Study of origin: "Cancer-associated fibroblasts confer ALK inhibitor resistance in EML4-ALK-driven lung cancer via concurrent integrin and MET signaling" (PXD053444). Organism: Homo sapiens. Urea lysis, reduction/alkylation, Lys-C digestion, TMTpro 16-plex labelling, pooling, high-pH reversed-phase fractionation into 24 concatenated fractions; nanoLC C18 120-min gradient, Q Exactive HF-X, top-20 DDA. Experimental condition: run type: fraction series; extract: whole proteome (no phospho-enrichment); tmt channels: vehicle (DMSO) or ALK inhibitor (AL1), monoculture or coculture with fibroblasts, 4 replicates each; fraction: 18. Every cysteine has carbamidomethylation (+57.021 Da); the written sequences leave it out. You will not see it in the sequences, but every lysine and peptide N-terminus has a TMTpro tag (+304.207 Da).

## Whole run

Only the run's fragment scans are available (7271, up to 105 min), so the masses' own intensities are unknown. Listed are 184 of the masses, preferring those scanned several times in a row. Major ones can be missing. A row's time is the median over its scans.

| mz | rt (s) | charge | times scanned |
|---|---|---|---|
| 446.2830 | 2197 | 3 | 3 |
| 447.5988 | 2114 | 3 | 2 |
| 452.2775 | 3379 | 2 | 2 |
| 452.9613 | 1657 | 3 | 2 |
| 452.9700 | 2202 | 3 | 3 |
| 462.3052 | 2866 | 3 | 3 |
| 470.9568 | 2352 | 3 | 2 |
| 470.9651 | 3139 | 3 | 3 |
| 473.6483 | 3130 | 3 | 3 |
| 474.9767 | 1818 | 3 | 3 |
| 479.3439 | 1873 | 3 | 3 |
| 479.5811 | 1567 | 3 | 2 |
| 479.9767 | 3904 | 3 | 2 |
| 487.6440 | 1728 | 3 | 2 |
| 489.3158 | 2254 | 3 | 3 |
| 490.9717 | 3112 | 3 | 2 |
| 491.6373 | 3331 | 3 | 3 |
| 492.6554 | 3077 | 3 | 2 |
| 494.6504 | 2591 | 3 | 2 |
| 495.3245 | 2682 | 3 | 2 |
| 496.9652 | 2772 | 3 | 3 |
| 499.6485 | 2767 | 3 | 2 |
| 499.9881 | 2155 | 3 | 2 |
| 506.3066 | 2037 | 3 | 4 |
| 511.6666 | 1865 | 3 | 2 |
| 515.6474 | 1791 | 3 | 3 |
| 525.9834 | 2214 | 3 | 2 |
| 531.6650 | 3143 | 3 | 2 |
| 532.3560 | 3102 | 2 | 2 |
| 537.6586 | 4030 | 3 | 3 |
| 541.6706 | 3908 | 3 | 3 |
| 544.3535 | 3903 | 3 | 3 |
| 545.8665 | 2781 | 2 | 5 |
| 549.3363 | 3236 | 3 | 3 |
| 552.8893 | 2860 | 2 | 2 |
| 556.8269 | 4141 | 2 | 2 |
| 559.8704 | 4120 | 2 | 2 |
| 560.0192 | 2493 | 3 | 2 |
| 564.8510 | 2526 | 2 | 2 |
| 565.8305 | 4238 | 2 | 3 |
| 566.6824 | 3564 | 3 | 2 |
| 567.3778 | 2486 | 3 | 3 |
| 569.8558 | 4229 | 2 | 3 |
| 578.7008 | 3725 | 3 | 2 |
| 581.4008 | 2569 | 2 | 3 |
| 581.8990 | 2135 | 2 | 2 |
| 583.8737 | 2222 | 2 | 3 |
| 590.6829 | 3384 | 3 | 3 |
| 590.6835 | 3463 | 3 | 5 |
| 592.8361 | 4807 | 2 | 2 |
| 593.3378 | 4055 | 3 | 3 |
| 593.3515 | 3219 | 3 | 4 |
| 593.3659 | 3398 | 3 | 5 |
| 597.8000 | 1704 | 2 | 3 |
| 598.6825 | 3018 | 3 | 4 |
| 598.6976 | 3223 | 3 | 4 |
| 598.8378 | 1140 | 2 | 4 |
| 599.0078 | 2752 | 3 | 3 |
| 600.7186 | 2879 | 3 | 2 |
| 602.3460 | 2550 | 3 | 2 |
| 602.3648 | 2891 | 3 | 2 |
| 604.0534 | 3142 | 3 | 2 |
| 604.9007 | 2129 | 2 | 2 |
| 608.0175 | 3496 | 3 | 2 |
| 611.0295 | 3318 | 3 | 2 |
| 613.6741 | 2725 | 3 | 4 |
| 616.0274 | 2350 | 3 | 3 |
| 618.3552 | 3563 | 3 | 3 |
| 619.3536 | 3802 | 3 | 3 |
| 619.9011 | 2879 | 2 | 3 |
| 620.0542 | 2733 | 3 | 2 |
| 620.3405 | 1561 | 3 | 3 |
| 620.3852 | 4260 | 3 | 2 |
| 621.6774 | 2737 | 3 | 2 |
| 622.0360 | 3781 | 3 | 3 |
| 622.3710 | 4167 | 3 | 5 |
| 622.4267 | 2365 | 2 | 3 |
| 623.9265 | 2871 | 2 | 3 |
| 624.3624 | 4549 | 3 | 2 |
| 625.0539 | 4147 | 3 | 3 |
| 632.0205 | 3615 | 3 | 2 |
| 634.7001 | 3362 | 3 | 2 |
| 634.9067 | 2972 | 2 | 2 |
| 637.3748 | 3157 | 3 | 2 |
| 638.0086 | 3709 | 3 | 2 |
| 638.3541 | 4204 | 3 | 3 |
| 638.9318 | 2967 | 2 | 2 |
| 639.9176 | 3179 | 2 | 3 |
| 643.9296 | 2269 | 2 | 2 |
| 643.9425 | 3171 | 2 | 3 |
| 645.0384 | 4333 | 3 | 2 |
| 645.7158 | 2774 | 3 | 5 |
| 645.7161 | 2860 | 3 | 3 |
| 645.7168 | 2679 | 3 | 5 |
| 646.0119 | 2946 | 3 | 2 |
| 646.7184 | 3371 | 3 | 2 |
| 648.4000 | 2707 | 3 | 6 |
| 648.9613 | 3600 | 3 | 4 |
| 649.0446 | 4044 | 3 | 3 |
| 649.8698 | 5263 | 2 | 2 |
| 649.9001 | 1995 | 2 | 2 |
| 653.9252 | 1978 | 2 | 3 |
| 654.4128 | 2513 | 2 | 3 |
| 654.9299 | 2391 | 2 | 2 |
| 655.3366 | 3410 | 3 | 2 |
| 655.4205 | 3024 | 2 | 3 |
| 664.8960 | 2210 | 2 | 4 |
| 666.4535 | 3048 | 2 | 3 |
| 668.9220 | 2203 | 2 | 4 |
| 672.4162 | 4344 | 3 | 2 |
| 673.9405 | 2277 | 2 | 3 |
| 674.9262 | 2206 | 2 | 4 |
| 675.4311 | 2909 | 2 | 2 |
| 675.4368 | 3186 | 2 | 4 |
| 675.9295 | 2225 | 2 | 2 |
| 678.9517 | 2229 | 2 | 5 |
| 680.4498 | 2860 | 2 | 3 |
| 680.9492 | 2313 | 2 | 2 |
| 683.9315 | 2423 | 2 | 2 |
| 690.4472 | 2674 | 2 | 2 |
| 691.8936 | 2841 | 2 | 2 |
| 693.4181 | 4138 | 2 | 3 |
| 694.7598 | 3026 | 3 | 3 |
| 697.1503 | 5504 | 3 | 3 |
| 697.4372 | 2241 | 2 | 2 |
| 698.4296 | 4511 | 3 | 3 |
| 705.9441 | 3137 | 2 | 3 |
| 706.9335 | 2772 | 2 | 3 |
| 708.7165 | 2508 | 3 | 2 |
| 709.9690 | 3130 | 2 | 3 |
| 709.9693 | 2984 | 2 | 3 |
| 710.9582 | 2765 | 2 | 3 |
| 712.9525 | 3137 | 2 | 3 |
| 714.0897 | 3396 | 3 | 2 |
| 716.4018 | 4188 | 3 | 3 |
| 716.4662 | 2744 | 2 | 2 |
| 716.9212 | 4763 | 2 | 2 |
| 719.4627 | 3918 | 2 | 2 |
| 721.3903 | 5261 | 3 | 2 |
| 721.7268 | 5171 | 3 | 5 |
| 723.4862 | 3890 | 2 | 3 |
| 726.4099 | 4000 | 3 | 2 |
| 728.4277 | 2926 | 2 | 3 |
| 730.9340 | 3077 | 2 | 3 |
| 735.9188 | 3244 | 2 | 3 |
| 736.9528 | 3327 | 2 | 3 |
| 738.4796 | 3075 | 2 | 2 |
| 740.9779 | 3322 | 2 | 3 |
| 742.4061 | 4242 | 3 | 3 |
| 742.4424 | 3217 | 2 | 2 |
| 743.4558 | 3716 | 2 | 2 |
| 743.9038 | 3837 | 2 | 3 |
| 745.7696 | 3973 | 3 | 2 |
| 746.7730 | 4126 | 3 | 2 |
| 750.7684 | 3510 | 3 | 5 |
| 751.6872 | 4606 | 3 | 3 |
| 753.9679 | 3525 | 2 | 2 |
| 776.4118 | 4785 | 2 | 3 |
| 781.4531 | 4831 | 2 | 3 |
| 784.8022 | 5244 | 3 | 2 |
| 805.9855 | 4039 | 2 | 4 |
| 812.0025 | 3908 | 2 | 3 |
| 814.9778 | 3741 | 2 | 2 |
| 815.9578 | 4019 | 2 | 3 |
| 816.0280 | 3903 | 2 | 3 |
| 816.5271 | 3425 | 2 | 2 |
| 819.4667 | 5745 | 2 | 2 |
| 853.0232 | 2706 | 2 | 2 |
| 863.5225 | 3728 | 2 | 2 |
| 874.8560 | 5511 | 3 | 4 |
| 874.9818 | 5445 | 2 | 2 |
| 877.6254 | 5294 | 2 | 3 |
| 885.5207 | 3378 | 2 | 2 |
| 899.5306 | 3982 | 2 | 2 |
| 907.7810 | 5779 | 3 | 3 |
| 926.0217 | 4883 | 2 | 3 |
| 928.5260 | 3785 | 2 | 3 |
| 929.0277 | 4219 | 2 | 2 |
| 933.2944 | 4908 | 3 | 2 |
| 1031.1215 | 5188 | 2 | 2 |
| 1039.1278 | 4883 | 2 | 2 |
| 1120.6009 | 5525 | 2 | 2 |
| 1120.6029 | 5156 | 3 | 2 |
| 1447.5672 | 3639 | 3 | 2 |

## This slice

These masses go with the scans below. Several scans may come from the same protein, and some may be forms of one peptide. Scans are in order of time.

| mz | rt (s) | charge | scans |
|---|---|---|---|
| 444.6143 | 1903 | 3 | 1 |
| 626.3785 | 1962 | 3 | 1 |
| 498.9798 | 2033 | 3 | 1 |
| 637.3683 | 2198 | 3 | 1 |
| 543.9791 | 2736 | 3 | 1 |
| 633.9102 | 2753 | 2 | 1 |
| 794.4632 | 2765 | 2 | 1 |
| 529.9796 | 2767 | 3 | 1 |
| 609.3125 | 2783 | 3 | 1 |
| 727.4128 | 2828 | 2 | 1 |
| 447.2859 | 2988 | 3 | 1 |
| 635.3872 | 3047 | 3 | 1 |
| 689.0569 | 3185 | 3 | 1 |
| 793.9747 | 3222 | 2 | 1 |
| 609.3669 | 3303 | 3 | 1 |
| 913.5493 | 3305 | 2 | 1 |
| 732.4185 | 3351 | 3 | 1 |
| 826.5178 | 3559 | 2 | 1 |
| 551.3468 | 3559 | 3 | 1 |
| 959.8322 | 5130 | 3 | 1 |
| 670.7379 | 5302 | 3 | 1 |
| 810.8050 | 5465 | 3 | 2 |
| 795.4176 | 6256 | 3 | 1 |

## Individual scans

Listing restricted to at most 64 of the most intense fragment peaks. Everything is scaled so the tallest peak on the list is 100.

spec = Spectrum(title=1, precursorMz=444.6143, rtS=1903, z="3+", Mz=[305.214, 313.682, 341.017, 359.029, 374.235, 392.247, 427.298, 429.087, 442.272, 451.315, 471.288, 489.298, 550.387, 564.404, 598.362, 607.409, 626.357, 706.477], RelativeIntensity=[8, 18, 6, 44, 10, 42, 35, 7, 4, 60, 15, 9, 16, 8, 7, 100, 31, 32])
Peak assignments: 305.214 intact tag, 313.682 b3++, 392.247 b1, 451.315 y1, 471.288 b2-H2O, 489.298 b2, 550.387 y2, 598.362 a3, 607.409 y3, 626.357 b3, 706.477 y4
Peptide matches: {"SPHVGVK": "near certain"}
Protein: Progranulin (GRN, P28799)

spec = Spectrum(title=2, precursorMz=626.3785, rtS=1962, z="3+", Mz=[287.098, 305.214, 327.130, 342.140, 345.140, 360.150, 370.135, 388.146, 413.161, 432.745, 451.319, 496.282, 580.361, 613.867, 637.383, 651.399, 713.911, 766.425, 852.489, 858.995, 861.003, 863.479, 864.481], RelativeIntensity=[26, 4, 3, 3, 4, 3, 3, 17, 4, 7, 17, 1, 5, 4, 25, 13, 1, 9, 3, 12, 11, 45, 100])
Peak assignments: 305.214 intact tag, 451.319 y1, 580.361 y2, 613.867 b8++, 651.399 y3, 713.911 b10++, 766.425 y4, 863.479 y5
Peptide matches: {"VLNRARPDAEK": "very likely"}
Protein: Actin-related protein 2/3 complex subunit 2 (ARPC2, O15144)

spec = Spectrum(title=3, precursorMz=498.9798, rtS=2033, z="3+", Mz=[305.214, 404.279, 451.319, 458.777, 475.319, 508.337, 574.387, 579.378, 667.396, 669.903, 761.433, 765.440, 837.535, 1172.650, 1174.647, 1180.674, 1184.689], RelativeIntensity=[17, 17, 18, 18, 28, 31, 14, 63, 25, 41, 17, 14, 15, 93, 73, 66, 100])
Peak assignments: 305.214 intact tag, 404.279 b1, 451.319 y1, 458.777 b6++, 475.319 b2, 508.337 y2, 574.387 b3, 579.378 y3, 765.440 y5
Peptide matches: {"VAVRADAGK": "near certain"}
Protein: Leupaxin (LPXN, O60711)

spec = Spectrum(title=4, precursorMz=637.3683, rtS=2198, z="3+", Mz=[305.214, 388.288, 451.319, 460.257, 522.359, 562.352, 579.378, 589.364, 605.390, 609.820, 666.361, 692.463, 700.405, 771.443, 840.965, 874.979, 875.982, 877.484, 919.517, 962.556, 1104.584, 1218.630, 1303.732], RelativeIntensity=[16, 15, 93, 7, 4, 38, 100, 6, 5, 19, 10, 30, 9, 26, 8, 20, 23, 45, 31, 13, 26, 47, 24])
Peak assignments: 305.214 intact tag, 451.319 y1, 460.257 b6++, 562.352 y2-NH3, 579.378 y2, 609.820 b9++, 666.361 b10++, 692.463 y3, 700.405 b4-NH3, 771.443 b5-NH3, 919.517 b6, 1104.584 b8, 1218.630 b9
Peptide matches: {"NRAAAMANNLQK": "very likely"}
Protein: RNA-binding protein 39 (RBM39, Q14498)

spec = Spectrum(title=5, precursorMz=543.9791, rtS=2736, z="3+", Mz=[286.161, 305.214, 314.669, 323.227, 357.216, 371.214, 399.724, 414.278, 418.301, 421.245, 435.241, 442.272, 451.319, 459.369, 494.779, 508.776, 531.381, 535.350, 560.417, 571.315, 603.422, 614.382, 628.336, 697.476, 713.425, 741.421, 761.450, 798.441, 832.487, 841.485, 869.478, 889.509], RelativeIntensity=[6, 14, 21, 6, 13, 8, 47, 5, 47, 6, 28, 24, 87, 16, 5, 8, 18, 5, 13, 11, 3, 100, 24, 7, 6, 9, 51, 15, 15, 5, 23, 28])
Peak assignments: 286.161 b2++, 305.214 intact tag, 314.669 b3++, 371.214 b4++, 399.724 b5++, 414.278 a1, 435.241 b6++, 442.272 b1, 451.319 y1, 508.776 b7++, 571.315 b2, 614.382 y2, 628.336 b3, 713.425 a4, 741.421 b4, 761.450 y3, 798.441 b5, 832.487 y4, 841.485 a6, 869.478 b6, 889.509 y5
Peptide matches: {"HEGLGAFYK": "near certain"}
Protein: Mitochondrial adenyl nucleotide antiporter SLC25A24 (SLC25A24, Q6NUK1)

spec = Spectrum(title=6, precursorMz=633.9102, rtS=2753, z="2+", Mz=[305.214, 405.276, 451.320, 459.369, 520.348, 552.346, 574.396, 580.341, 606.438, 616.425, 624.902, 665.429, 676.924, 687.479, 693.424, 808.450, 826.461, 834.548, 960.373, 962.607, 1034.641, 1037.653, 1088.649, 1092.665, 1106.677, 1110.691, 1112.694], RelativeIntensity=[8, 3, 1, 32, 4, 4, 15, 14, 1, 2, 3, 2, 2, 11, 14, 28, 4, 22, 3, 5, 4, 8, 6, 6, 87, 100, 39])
Peak assignments: nothing assigned
Peptide matches: no reliable match

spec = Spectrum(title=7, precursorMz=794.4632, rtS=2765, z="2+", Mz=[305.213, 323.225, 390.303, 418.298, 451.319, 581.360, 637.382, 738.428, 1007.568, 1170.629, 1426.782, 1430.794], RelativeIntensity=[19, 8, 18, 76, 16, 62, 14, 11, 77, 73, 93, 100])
Peak assignments: 305.213 intact tag, 390.303 a1, 418.298 b1, 451.319 y1, 581.360 b2, 637.382 y3, 738.428 y4, 1007.568 y7, 1170.629 y8
Peptide matches: {"IYPTATGEK": "near certain"}
Protein: Tyrosine-protein phosphatase non-receptor type 12 (PTPN12, Q05209)

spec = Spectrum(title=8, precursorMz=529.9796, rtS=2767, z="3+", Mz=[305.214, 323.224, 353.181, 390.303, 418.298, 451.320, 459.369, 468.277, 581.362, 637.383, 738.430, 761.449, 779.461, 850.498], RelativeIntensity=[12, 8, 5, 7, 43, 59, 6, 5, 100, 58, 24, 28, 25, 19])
The same neutral mass as scan 7, at another charge and at about the same time. Shared peaks include scan 7's b1, b2, y1, y3 and y4.
Peak assignments: 305.214 intact tag, 390.303 a1, 418.298 b1, 451.320 y1, 581.362 b2, 637.383 y3, 738.430 y4, 761.449 b4-H2O, 779.461 b4, 850.498 b5
Peptide matches: {"IYPTATGEK": "near certain"}
Protein: Tyrosine-protein phosphatase non-receptor type 12 (PTPN12, Q05209)

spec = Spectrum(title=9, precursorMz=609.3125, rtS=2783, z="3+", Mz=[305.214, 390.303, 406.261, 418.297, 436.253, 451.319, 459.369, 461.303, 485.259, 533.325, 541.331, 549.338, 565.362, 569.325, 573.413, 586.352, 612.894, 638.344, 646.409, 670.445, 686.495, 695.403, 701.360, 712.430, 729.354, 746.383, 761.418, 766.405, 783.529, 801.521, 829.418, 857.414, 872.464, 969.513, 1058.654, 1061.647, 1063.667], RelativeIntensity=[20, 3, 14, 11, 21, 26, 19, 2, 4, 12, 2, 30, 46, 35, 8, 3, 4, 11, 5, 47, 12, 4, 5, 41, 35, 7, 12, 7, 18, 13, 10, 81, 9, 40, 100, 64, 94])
Peak assignments: 305.214 intact tag, 406.261 b1, 451.319 y1, 485.259 y5++, 541.331 a2, 565.362 y2, 569.325 b2, 695.403 y3-NH3, 701.360 a3, 712.430 y3, 729.354 b3, 829.418 a4, 857.414 b4, 872.464 y4, 969.513 y5
Peptide matches: {"TYCQPCFNK": "near certain"}
Protein: Leupaxin (LPXN, O60711)

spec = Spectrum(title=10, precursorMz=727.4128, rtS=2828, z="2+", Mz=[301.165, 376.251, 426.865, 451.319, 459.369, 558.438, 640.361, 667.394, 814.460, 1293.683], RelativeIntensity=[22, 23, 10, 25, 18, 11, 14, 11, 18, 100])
Peak assignments: 376.251 b1, 451.319 y1, 640.361 b3, 667.394 y3, 814.460 y4
Peptide matches: {"ATYFSEK": "likely"}
Protein: COMM domain-containing protein 7 (COMMD7, Q86VX2), if the peptide is right

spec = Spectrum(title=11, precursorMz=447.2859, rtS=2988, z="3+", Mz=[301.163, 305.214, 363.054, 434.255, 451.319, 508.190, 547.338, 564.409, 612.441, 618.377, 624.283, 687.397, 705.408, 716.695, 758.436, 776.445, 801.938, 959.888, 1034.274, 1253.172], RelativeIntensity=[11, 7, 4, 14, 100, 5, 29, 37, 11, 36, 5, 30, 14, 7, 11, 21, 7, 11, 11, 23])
Peak assignments: 305.214 intact tag, 434.255 b1, 451.319 y1, 547.338 b2, 618.377 b3, 687.397 b4-H2O, 705.408 b4, 758.436 b5-H2O, 776.445 b5
Peptide matches: {"ELASALK": "very likely", "ELASAIK": "long shot"}
These differ only by I and L, which have the same mass.
Protein: Annexin A2 (ANXA2, P07355) (or a close relative)

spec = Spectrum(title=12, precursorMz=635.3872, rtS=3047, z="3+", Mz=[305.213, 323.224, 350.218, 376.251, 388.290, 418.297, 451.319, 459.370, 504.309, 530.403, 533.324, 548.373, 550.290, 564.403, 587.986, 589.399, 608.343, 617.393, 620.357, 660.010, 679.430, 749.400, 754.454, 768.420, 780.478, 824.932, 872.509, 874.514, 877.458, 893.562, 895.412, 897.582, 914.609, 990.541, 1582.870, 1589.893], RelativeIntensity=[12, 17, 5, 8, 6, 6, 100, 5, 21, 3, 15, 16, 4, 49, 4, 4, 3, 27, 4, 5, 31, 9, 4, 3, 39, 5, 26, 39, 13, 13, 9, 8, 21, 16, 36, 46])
Peak assignments: 305.213 intact tag, 418.297 b1, 451.319 y1, 533.324 b2, 548.373 y2, 620.357 b3, 749.400 b4, 877.458 b5, 897.582 y5-NH3, 914.609 y5, 990.541 b6
Peptide matches: {"LDSEQLPLRPK": "near certain"}
Protein: CD2-associated protein (CD2AP, Q9Y5K6)

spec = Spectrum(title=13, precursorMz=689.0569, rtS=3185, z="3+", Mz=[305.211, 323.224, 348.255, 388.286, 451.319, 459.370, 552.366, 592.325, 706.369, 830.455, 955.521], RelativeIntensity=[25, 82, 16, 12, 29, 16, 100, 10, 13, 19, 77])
Peak assignments: 305.211 intact tag, 451.319 y1, 552.366 y2, 592.325 b3, 706.369 b4, 830.455 y4
Peptide matches: {"TGENFRLIYDTK": "very likely"}
Protein: Small ribosomal subunit protein eS4, X isoform (RPS4X, P62701)

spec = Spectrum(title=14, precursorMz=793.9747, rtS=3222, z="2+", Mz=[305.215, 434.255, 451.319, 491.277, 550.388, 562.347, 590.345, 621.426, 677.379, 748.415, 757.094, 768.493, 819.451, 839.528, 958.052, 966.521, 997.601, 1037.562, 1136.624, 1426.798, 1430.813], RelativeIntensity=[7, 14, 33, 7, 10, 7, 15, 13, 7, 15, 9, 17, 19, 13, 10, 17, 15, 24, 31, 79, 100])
Peak assignments: 305.215 intact tag, 434.255 b1, 451.319 y1, 491.277 b2, 550.388 y2, 562.347 a3, 590.345 b3, 621.426 y3, 677.379 b4, 748.415 b5, 768.493 y4, 819.451 b6, 839.528 y5, 966.521 b7, 997.601 y7, 1037.562 b8, 1136.624 b9
Peptide matches: {"EGVSAAFAVK": "near certain"}
Protein: eIF5-mimic protein 2 (BZW1, Q7L1Q6)

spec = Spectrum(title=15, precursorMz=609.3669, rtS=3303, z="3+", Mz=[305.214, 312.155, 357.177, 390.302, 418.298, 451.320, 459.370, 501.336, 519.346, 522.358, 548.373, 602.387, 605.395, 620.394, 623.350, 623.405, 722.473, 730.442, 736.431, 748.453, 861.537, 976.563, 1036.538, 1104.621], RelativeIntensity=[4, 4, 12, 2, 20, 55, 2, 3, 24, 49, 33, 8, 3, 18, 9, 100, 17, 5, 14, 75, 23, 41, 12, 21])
Peak assignments: 305.214 intact tag, 357.177 QLD internal, 390.302 a1, 418.298 b1, 451.320 y1, 501.336 b2-H2O, 519.346 b2, 522.358 y2, 602.387 b3-H2O, 605.395 y3-H2O, 620.394 b3, 623.405 y3, 722.473 y4, 730.442 b4-H2O, 748.453 b4, 861.537 b5, 976.563 b6, 1104.621 b7
Peptide matches: {"ITTQLDQVTAK": "near certain"}
Protein: Early endosome antigen 1 (EEA1, Q15075)

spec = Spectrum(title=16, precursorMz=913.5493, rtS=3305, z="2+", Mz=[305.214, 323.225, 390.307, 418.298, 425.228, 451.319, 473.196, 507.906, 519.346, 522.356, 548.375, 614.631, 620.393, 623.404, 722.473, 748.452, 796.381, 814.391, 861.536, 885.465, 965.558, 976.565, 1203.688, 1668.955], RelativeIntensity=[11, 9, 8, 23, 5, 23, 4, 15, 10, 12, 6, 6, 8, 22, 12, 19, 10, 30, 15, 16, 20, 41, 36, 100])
Same neutral mass as scan 15, at another charge and at about the same time. Shared peaks include that scan's b3, b4, b5, b6, y1, y2, y3 and y4.
Peak assignments: 305.214 intact tag, 390.307 a1, 418.298 b1, 451.319 y1, 519.346 b2, 522.356 y2, 620.393 b3, 623.404 y3, 722.473 y4, 748.452 b4, 861.536 b5, 965.558 y6, 976.565 b6, 1203.688 b8
Peptide matches: {"ITTQLDQVTAK": "near certain"}
Protein: Early endosome antigen 1 (EEA1, Q15075)

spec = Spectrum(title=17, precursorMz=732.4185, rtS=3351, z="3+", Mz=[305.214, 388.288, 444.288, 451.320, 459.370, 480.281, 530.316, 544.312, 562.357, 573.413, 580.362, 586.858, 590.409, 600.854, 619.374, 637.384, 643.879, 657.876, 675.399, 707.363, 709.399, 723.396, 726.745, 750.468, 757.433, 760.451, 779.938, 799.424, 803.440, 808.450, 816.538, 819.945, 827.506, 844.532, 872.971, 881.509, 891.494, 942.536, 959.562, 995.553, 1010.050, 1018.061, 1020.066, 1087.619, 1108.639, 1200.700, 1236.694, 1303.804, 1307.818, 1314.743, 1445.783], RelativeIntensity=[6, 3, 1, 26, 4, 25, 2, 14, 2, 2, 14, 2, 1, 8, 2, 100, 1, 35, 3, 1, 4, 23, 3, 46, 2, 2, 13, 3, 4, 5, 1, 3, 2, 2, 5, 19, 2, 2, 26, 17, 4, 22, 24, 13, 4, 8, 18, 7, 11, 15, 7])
Peak assignments: 305.214 intact tag, 451.320 y1, 480.281 b6++, 544.312 b7++, 562.357 y2-H2O, 580.362 y2, 600.854 b8++, 619.374 y3-H2O, 637.384 y3, 657.876 b9++, 723.396 b10++, 726.745 precursor-NH3+++, 750.468 y4, 779.938 b11++, 808.450 b12++, 816.538 a5, 827.506 b5-NH3, 844.532 b5, 872.971 b13++, 881.509 y5, 942.536 b6-NH3, 959.562 b6, 995.553 y6, 1087.619 b7, 1108.639 y7, 1200.700 b8, 1236.694 y8, 1314.743 b9, 1445.783 b10
Peptide matches: {"RGLNVDQLNMLGEK": "near certain"}
Protein: Signal transducer and activator of transcription 1-alpha/beta (STAT1, P42224)

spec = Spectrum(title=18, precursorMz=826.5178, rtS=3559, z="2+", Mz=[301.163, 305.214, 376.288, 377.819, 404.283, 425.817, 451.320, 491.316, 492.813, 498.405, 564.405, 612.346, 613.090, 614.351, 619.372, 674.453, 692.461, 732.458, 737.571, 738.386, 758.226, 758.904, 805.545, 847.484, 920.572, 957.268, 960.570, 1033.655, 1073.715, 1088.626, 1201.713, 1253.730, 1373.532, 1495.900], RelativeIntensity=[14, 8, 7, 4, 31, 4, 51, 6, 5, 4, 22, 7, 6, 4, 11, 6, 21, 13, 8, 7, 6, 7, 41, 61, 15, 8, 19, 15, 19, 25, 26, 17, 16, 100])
Peak assignments: 305.214 intact tag, 376.288 a1, 404.283 b1, 451.320 y1, 491.316 b2, 564.405 y2, 619.372 b3, 674.453 y3-H2O, 692.461 y3, 732.458 b4, 805.545 y4, 847.484 b5, 920.572 y5, 960.570 b6, 1033.655 y6, 1088.626 b7, 1201.713 b8
Peptide matches: {"VSQLDIQIK": "near certain"}
Protein: Early endosome antigen 1 (EEA1, Q15075)

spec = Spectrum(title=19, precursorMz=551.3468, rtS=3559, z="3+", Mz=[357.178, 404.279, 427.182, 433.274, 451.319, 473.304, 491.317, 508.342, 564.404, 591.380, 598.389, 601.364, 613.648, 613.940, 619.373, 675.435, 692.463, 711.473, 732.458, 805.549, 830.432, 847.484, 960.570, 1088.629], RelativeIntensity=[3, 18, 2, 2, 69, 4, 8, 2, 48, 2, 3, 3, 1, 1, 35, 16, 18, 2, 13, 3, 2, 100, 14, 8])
Same neutral mass as scan 18, at another charge and at about the same time. Shared peaks include scan 18's b4, b5, b6, b7, y1, y2, y3 and y4.
Peak assignments: 357.178 QLD internal, 404.279 b1, 451.319 y1, 473.304 b2-H2O, 491.317 b2, 564.404 y2, 591.380 a3, 601.364 b3-H2O, 619.373 b3, 675.435 y3-NH3, 692.463 y3, 732.458 b4, 805.549 y4, 847.484 b5, 960.570 b6, 1088.629 b7
Peptide matches: {"VSQLDIQIK": "near certain"}
Protein: Early endosome antigen 1 (EEA1, Q15075)

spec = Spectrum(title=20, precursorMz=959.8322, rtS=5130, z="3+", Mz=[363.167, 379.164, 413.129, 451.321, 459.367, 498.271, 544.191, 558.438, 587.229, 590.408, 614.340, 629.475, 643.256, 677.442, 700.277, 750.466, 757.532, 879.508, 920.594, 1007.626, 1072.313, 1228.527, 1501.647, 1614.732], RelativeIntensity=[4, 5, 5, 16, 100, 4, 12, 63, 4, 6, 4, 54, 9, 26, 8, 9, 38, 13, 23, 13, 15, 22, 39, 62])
Peak assignments: nothing assigned
Peptide matches: not identified

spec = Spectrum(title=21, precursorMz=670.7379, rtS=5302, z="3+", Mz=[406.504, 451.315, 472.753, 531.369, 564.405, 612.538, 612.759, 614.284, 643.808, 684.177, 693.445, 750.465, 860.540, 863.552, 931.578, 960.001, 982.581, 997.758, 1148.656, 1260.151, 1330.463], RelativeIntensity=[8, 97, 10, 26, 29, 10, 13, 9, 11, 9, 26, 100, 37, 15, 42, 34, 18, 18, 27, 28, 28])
Peak assignments: 451.315 y1, 564.405 y2, 693.445 y3, 750.465 y4, 860.540 b5, 863.552 y5, 931.578 b6
Peptide matches: {"LIDTIASEIGELK": "near certain"}
Protein: Ras and Rab interactor 2 (RIN2, Q8WYP3)

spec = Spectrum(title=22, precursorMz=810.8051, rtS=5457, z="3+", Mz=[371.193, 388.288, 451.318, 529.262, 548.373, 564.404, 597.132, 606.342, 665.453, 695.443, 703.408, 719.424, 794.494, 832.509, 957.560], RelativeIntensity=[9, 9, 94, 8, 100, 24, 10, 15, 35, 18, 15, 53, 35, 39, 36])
Peak assignments: 371.193 AALD internal, 451.318 y1, 564.404 y2, 606.342 b3, 665.453 y3, 719.424 b4, 794.494 y4, 832.509 b5, 957.560 y5
Peptide matches: {"SDVLLGTAALDIYETLK": "near certain"}
Protein: E3 ubiquitin-protein ligase Itchy homolog (ITCH, Q96J02)

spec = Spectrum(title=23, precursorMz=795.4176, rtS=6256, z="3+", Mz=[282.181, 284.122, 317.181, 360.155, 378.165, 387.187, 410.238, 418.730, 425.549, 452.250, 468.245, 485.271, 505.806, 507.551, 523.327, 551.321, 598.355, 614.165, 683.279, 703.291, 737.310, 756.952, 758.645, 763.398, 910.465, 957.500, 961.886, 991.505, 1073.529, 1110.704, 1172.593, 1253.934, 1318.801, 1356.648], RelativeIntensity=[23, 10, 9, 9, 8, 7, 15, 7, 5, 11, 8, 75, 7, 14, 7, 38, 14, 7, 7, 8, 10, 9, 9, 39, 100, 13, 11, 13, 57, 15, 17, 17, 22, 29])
Peak assignments: 282.181 LPA internal, 317.181 y3, 360.155 PDF internal, 378.165 YVD internal, 387.187 DSIA internal, 410.238 PALQ internal, 452.250 b1, 468.245 y5-NH3, 485.271 y5, 523.327 a2, 551.321 b2, 598.355 y6, 737.310 PDFYVD internal, 763.398 b4, 910.465 b5, 1073.529 b6, 1172.593 b7, 1356.648 b9-H2O
Peptide matches: {"M[Oxidation]VPDFYVDSIADLLPALQG": "near certain"}
Protein: Glycerol-3-phosphate phosphatase (PGP, A6NDG6)

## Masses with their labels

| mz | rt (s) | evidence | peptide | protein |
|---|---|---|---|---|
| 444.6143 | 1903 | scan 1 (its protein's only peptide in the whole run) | SPHVGVK | GRN (rests on one peptide) |
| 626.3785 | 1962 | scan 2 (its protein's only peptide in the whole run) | VLNRARPDAEK | ARPC2 (rests on one peptide) |
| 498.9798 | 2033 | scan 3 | VAVRADAGK | LPXN |
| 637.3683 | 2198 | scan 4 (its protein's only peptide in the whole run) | NRAAAMANNLQK | RBM39 (rests on one peptide) |
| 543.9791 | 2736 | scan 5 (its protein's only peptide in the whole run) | HEGLGAFYK | SLC25A24 (rests on one peptide) |
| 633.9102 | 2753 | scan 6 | no label | - |
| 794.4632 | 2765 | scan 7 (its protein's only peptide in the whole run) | IYPTATGEK | PTPN12 (rests on one peptide) |
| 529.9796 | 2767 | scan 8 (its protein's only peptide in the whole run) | IYPTATGEK | PTPN12 (rests on one peptide) |
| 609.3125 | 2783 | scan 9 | TYCQPCFNK | LPXN |
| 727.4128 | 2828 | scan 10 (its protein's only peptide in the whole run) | ATYFSEK (uncertain) | COMMD7, if the peptide is right (rests on one peptide) |
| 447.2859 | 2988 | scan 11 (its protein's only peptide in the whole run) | ELASALK | ANXA2 (or a close relative) (rests on one peptide) |
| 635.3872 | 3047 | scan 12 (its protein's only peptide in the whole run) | LDSEQLPLRPK | CD2AP (rests on one peptide) |
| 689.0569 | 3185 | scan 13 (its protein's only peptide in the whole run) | TGENFRLIYDTK | RPS4X (rests on one peptide) |
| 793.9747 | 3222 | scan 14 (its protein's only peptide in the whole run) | EGVSAAFAVK | BZW1 (rests on one peptide) |
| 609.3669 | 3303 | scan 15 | ITTQLDQVTAK | EEA1 |
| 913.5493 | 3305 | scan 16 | ITTQLDQVTAK | EEA1 |
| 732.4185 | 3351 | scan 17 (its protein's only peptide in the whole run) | RGLNVDQLNMLGEK | STAT1 (rests on one peptide) |
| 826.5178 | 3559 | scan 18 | VSQLDIQIK | EEA1 |
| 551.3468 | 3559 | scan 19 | VSQLDIQIK | EEA1 |
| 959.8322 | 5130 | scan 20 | no label | - |
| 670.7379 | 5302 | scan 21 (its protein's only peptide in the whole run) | LIDTIASEIGELK | RIN2 (rests on one peptide) |
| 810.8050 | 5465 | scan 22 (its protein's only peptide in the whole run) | SDVLLGTAALDIYETLK | ITCH (rests on one peptide) |
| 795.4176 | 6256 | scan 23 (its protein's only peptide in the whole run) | M[Oxidation]VPDFYVDSIADLLPALQG | PGP (rests on one peptide) |

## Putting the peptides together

- Scans 3 and 9: 2 peptides of Leupaxin (LPXN, O60711). These scans cover residues 107-115 and 374-382 of its 386 residues.
- Scans 15, 16, 18 and 19: 2 peptides of Early endosome antigen 1 (EEA1, Q15075). These scans cover residues 637-645 and 686-696 of its 1411 residues.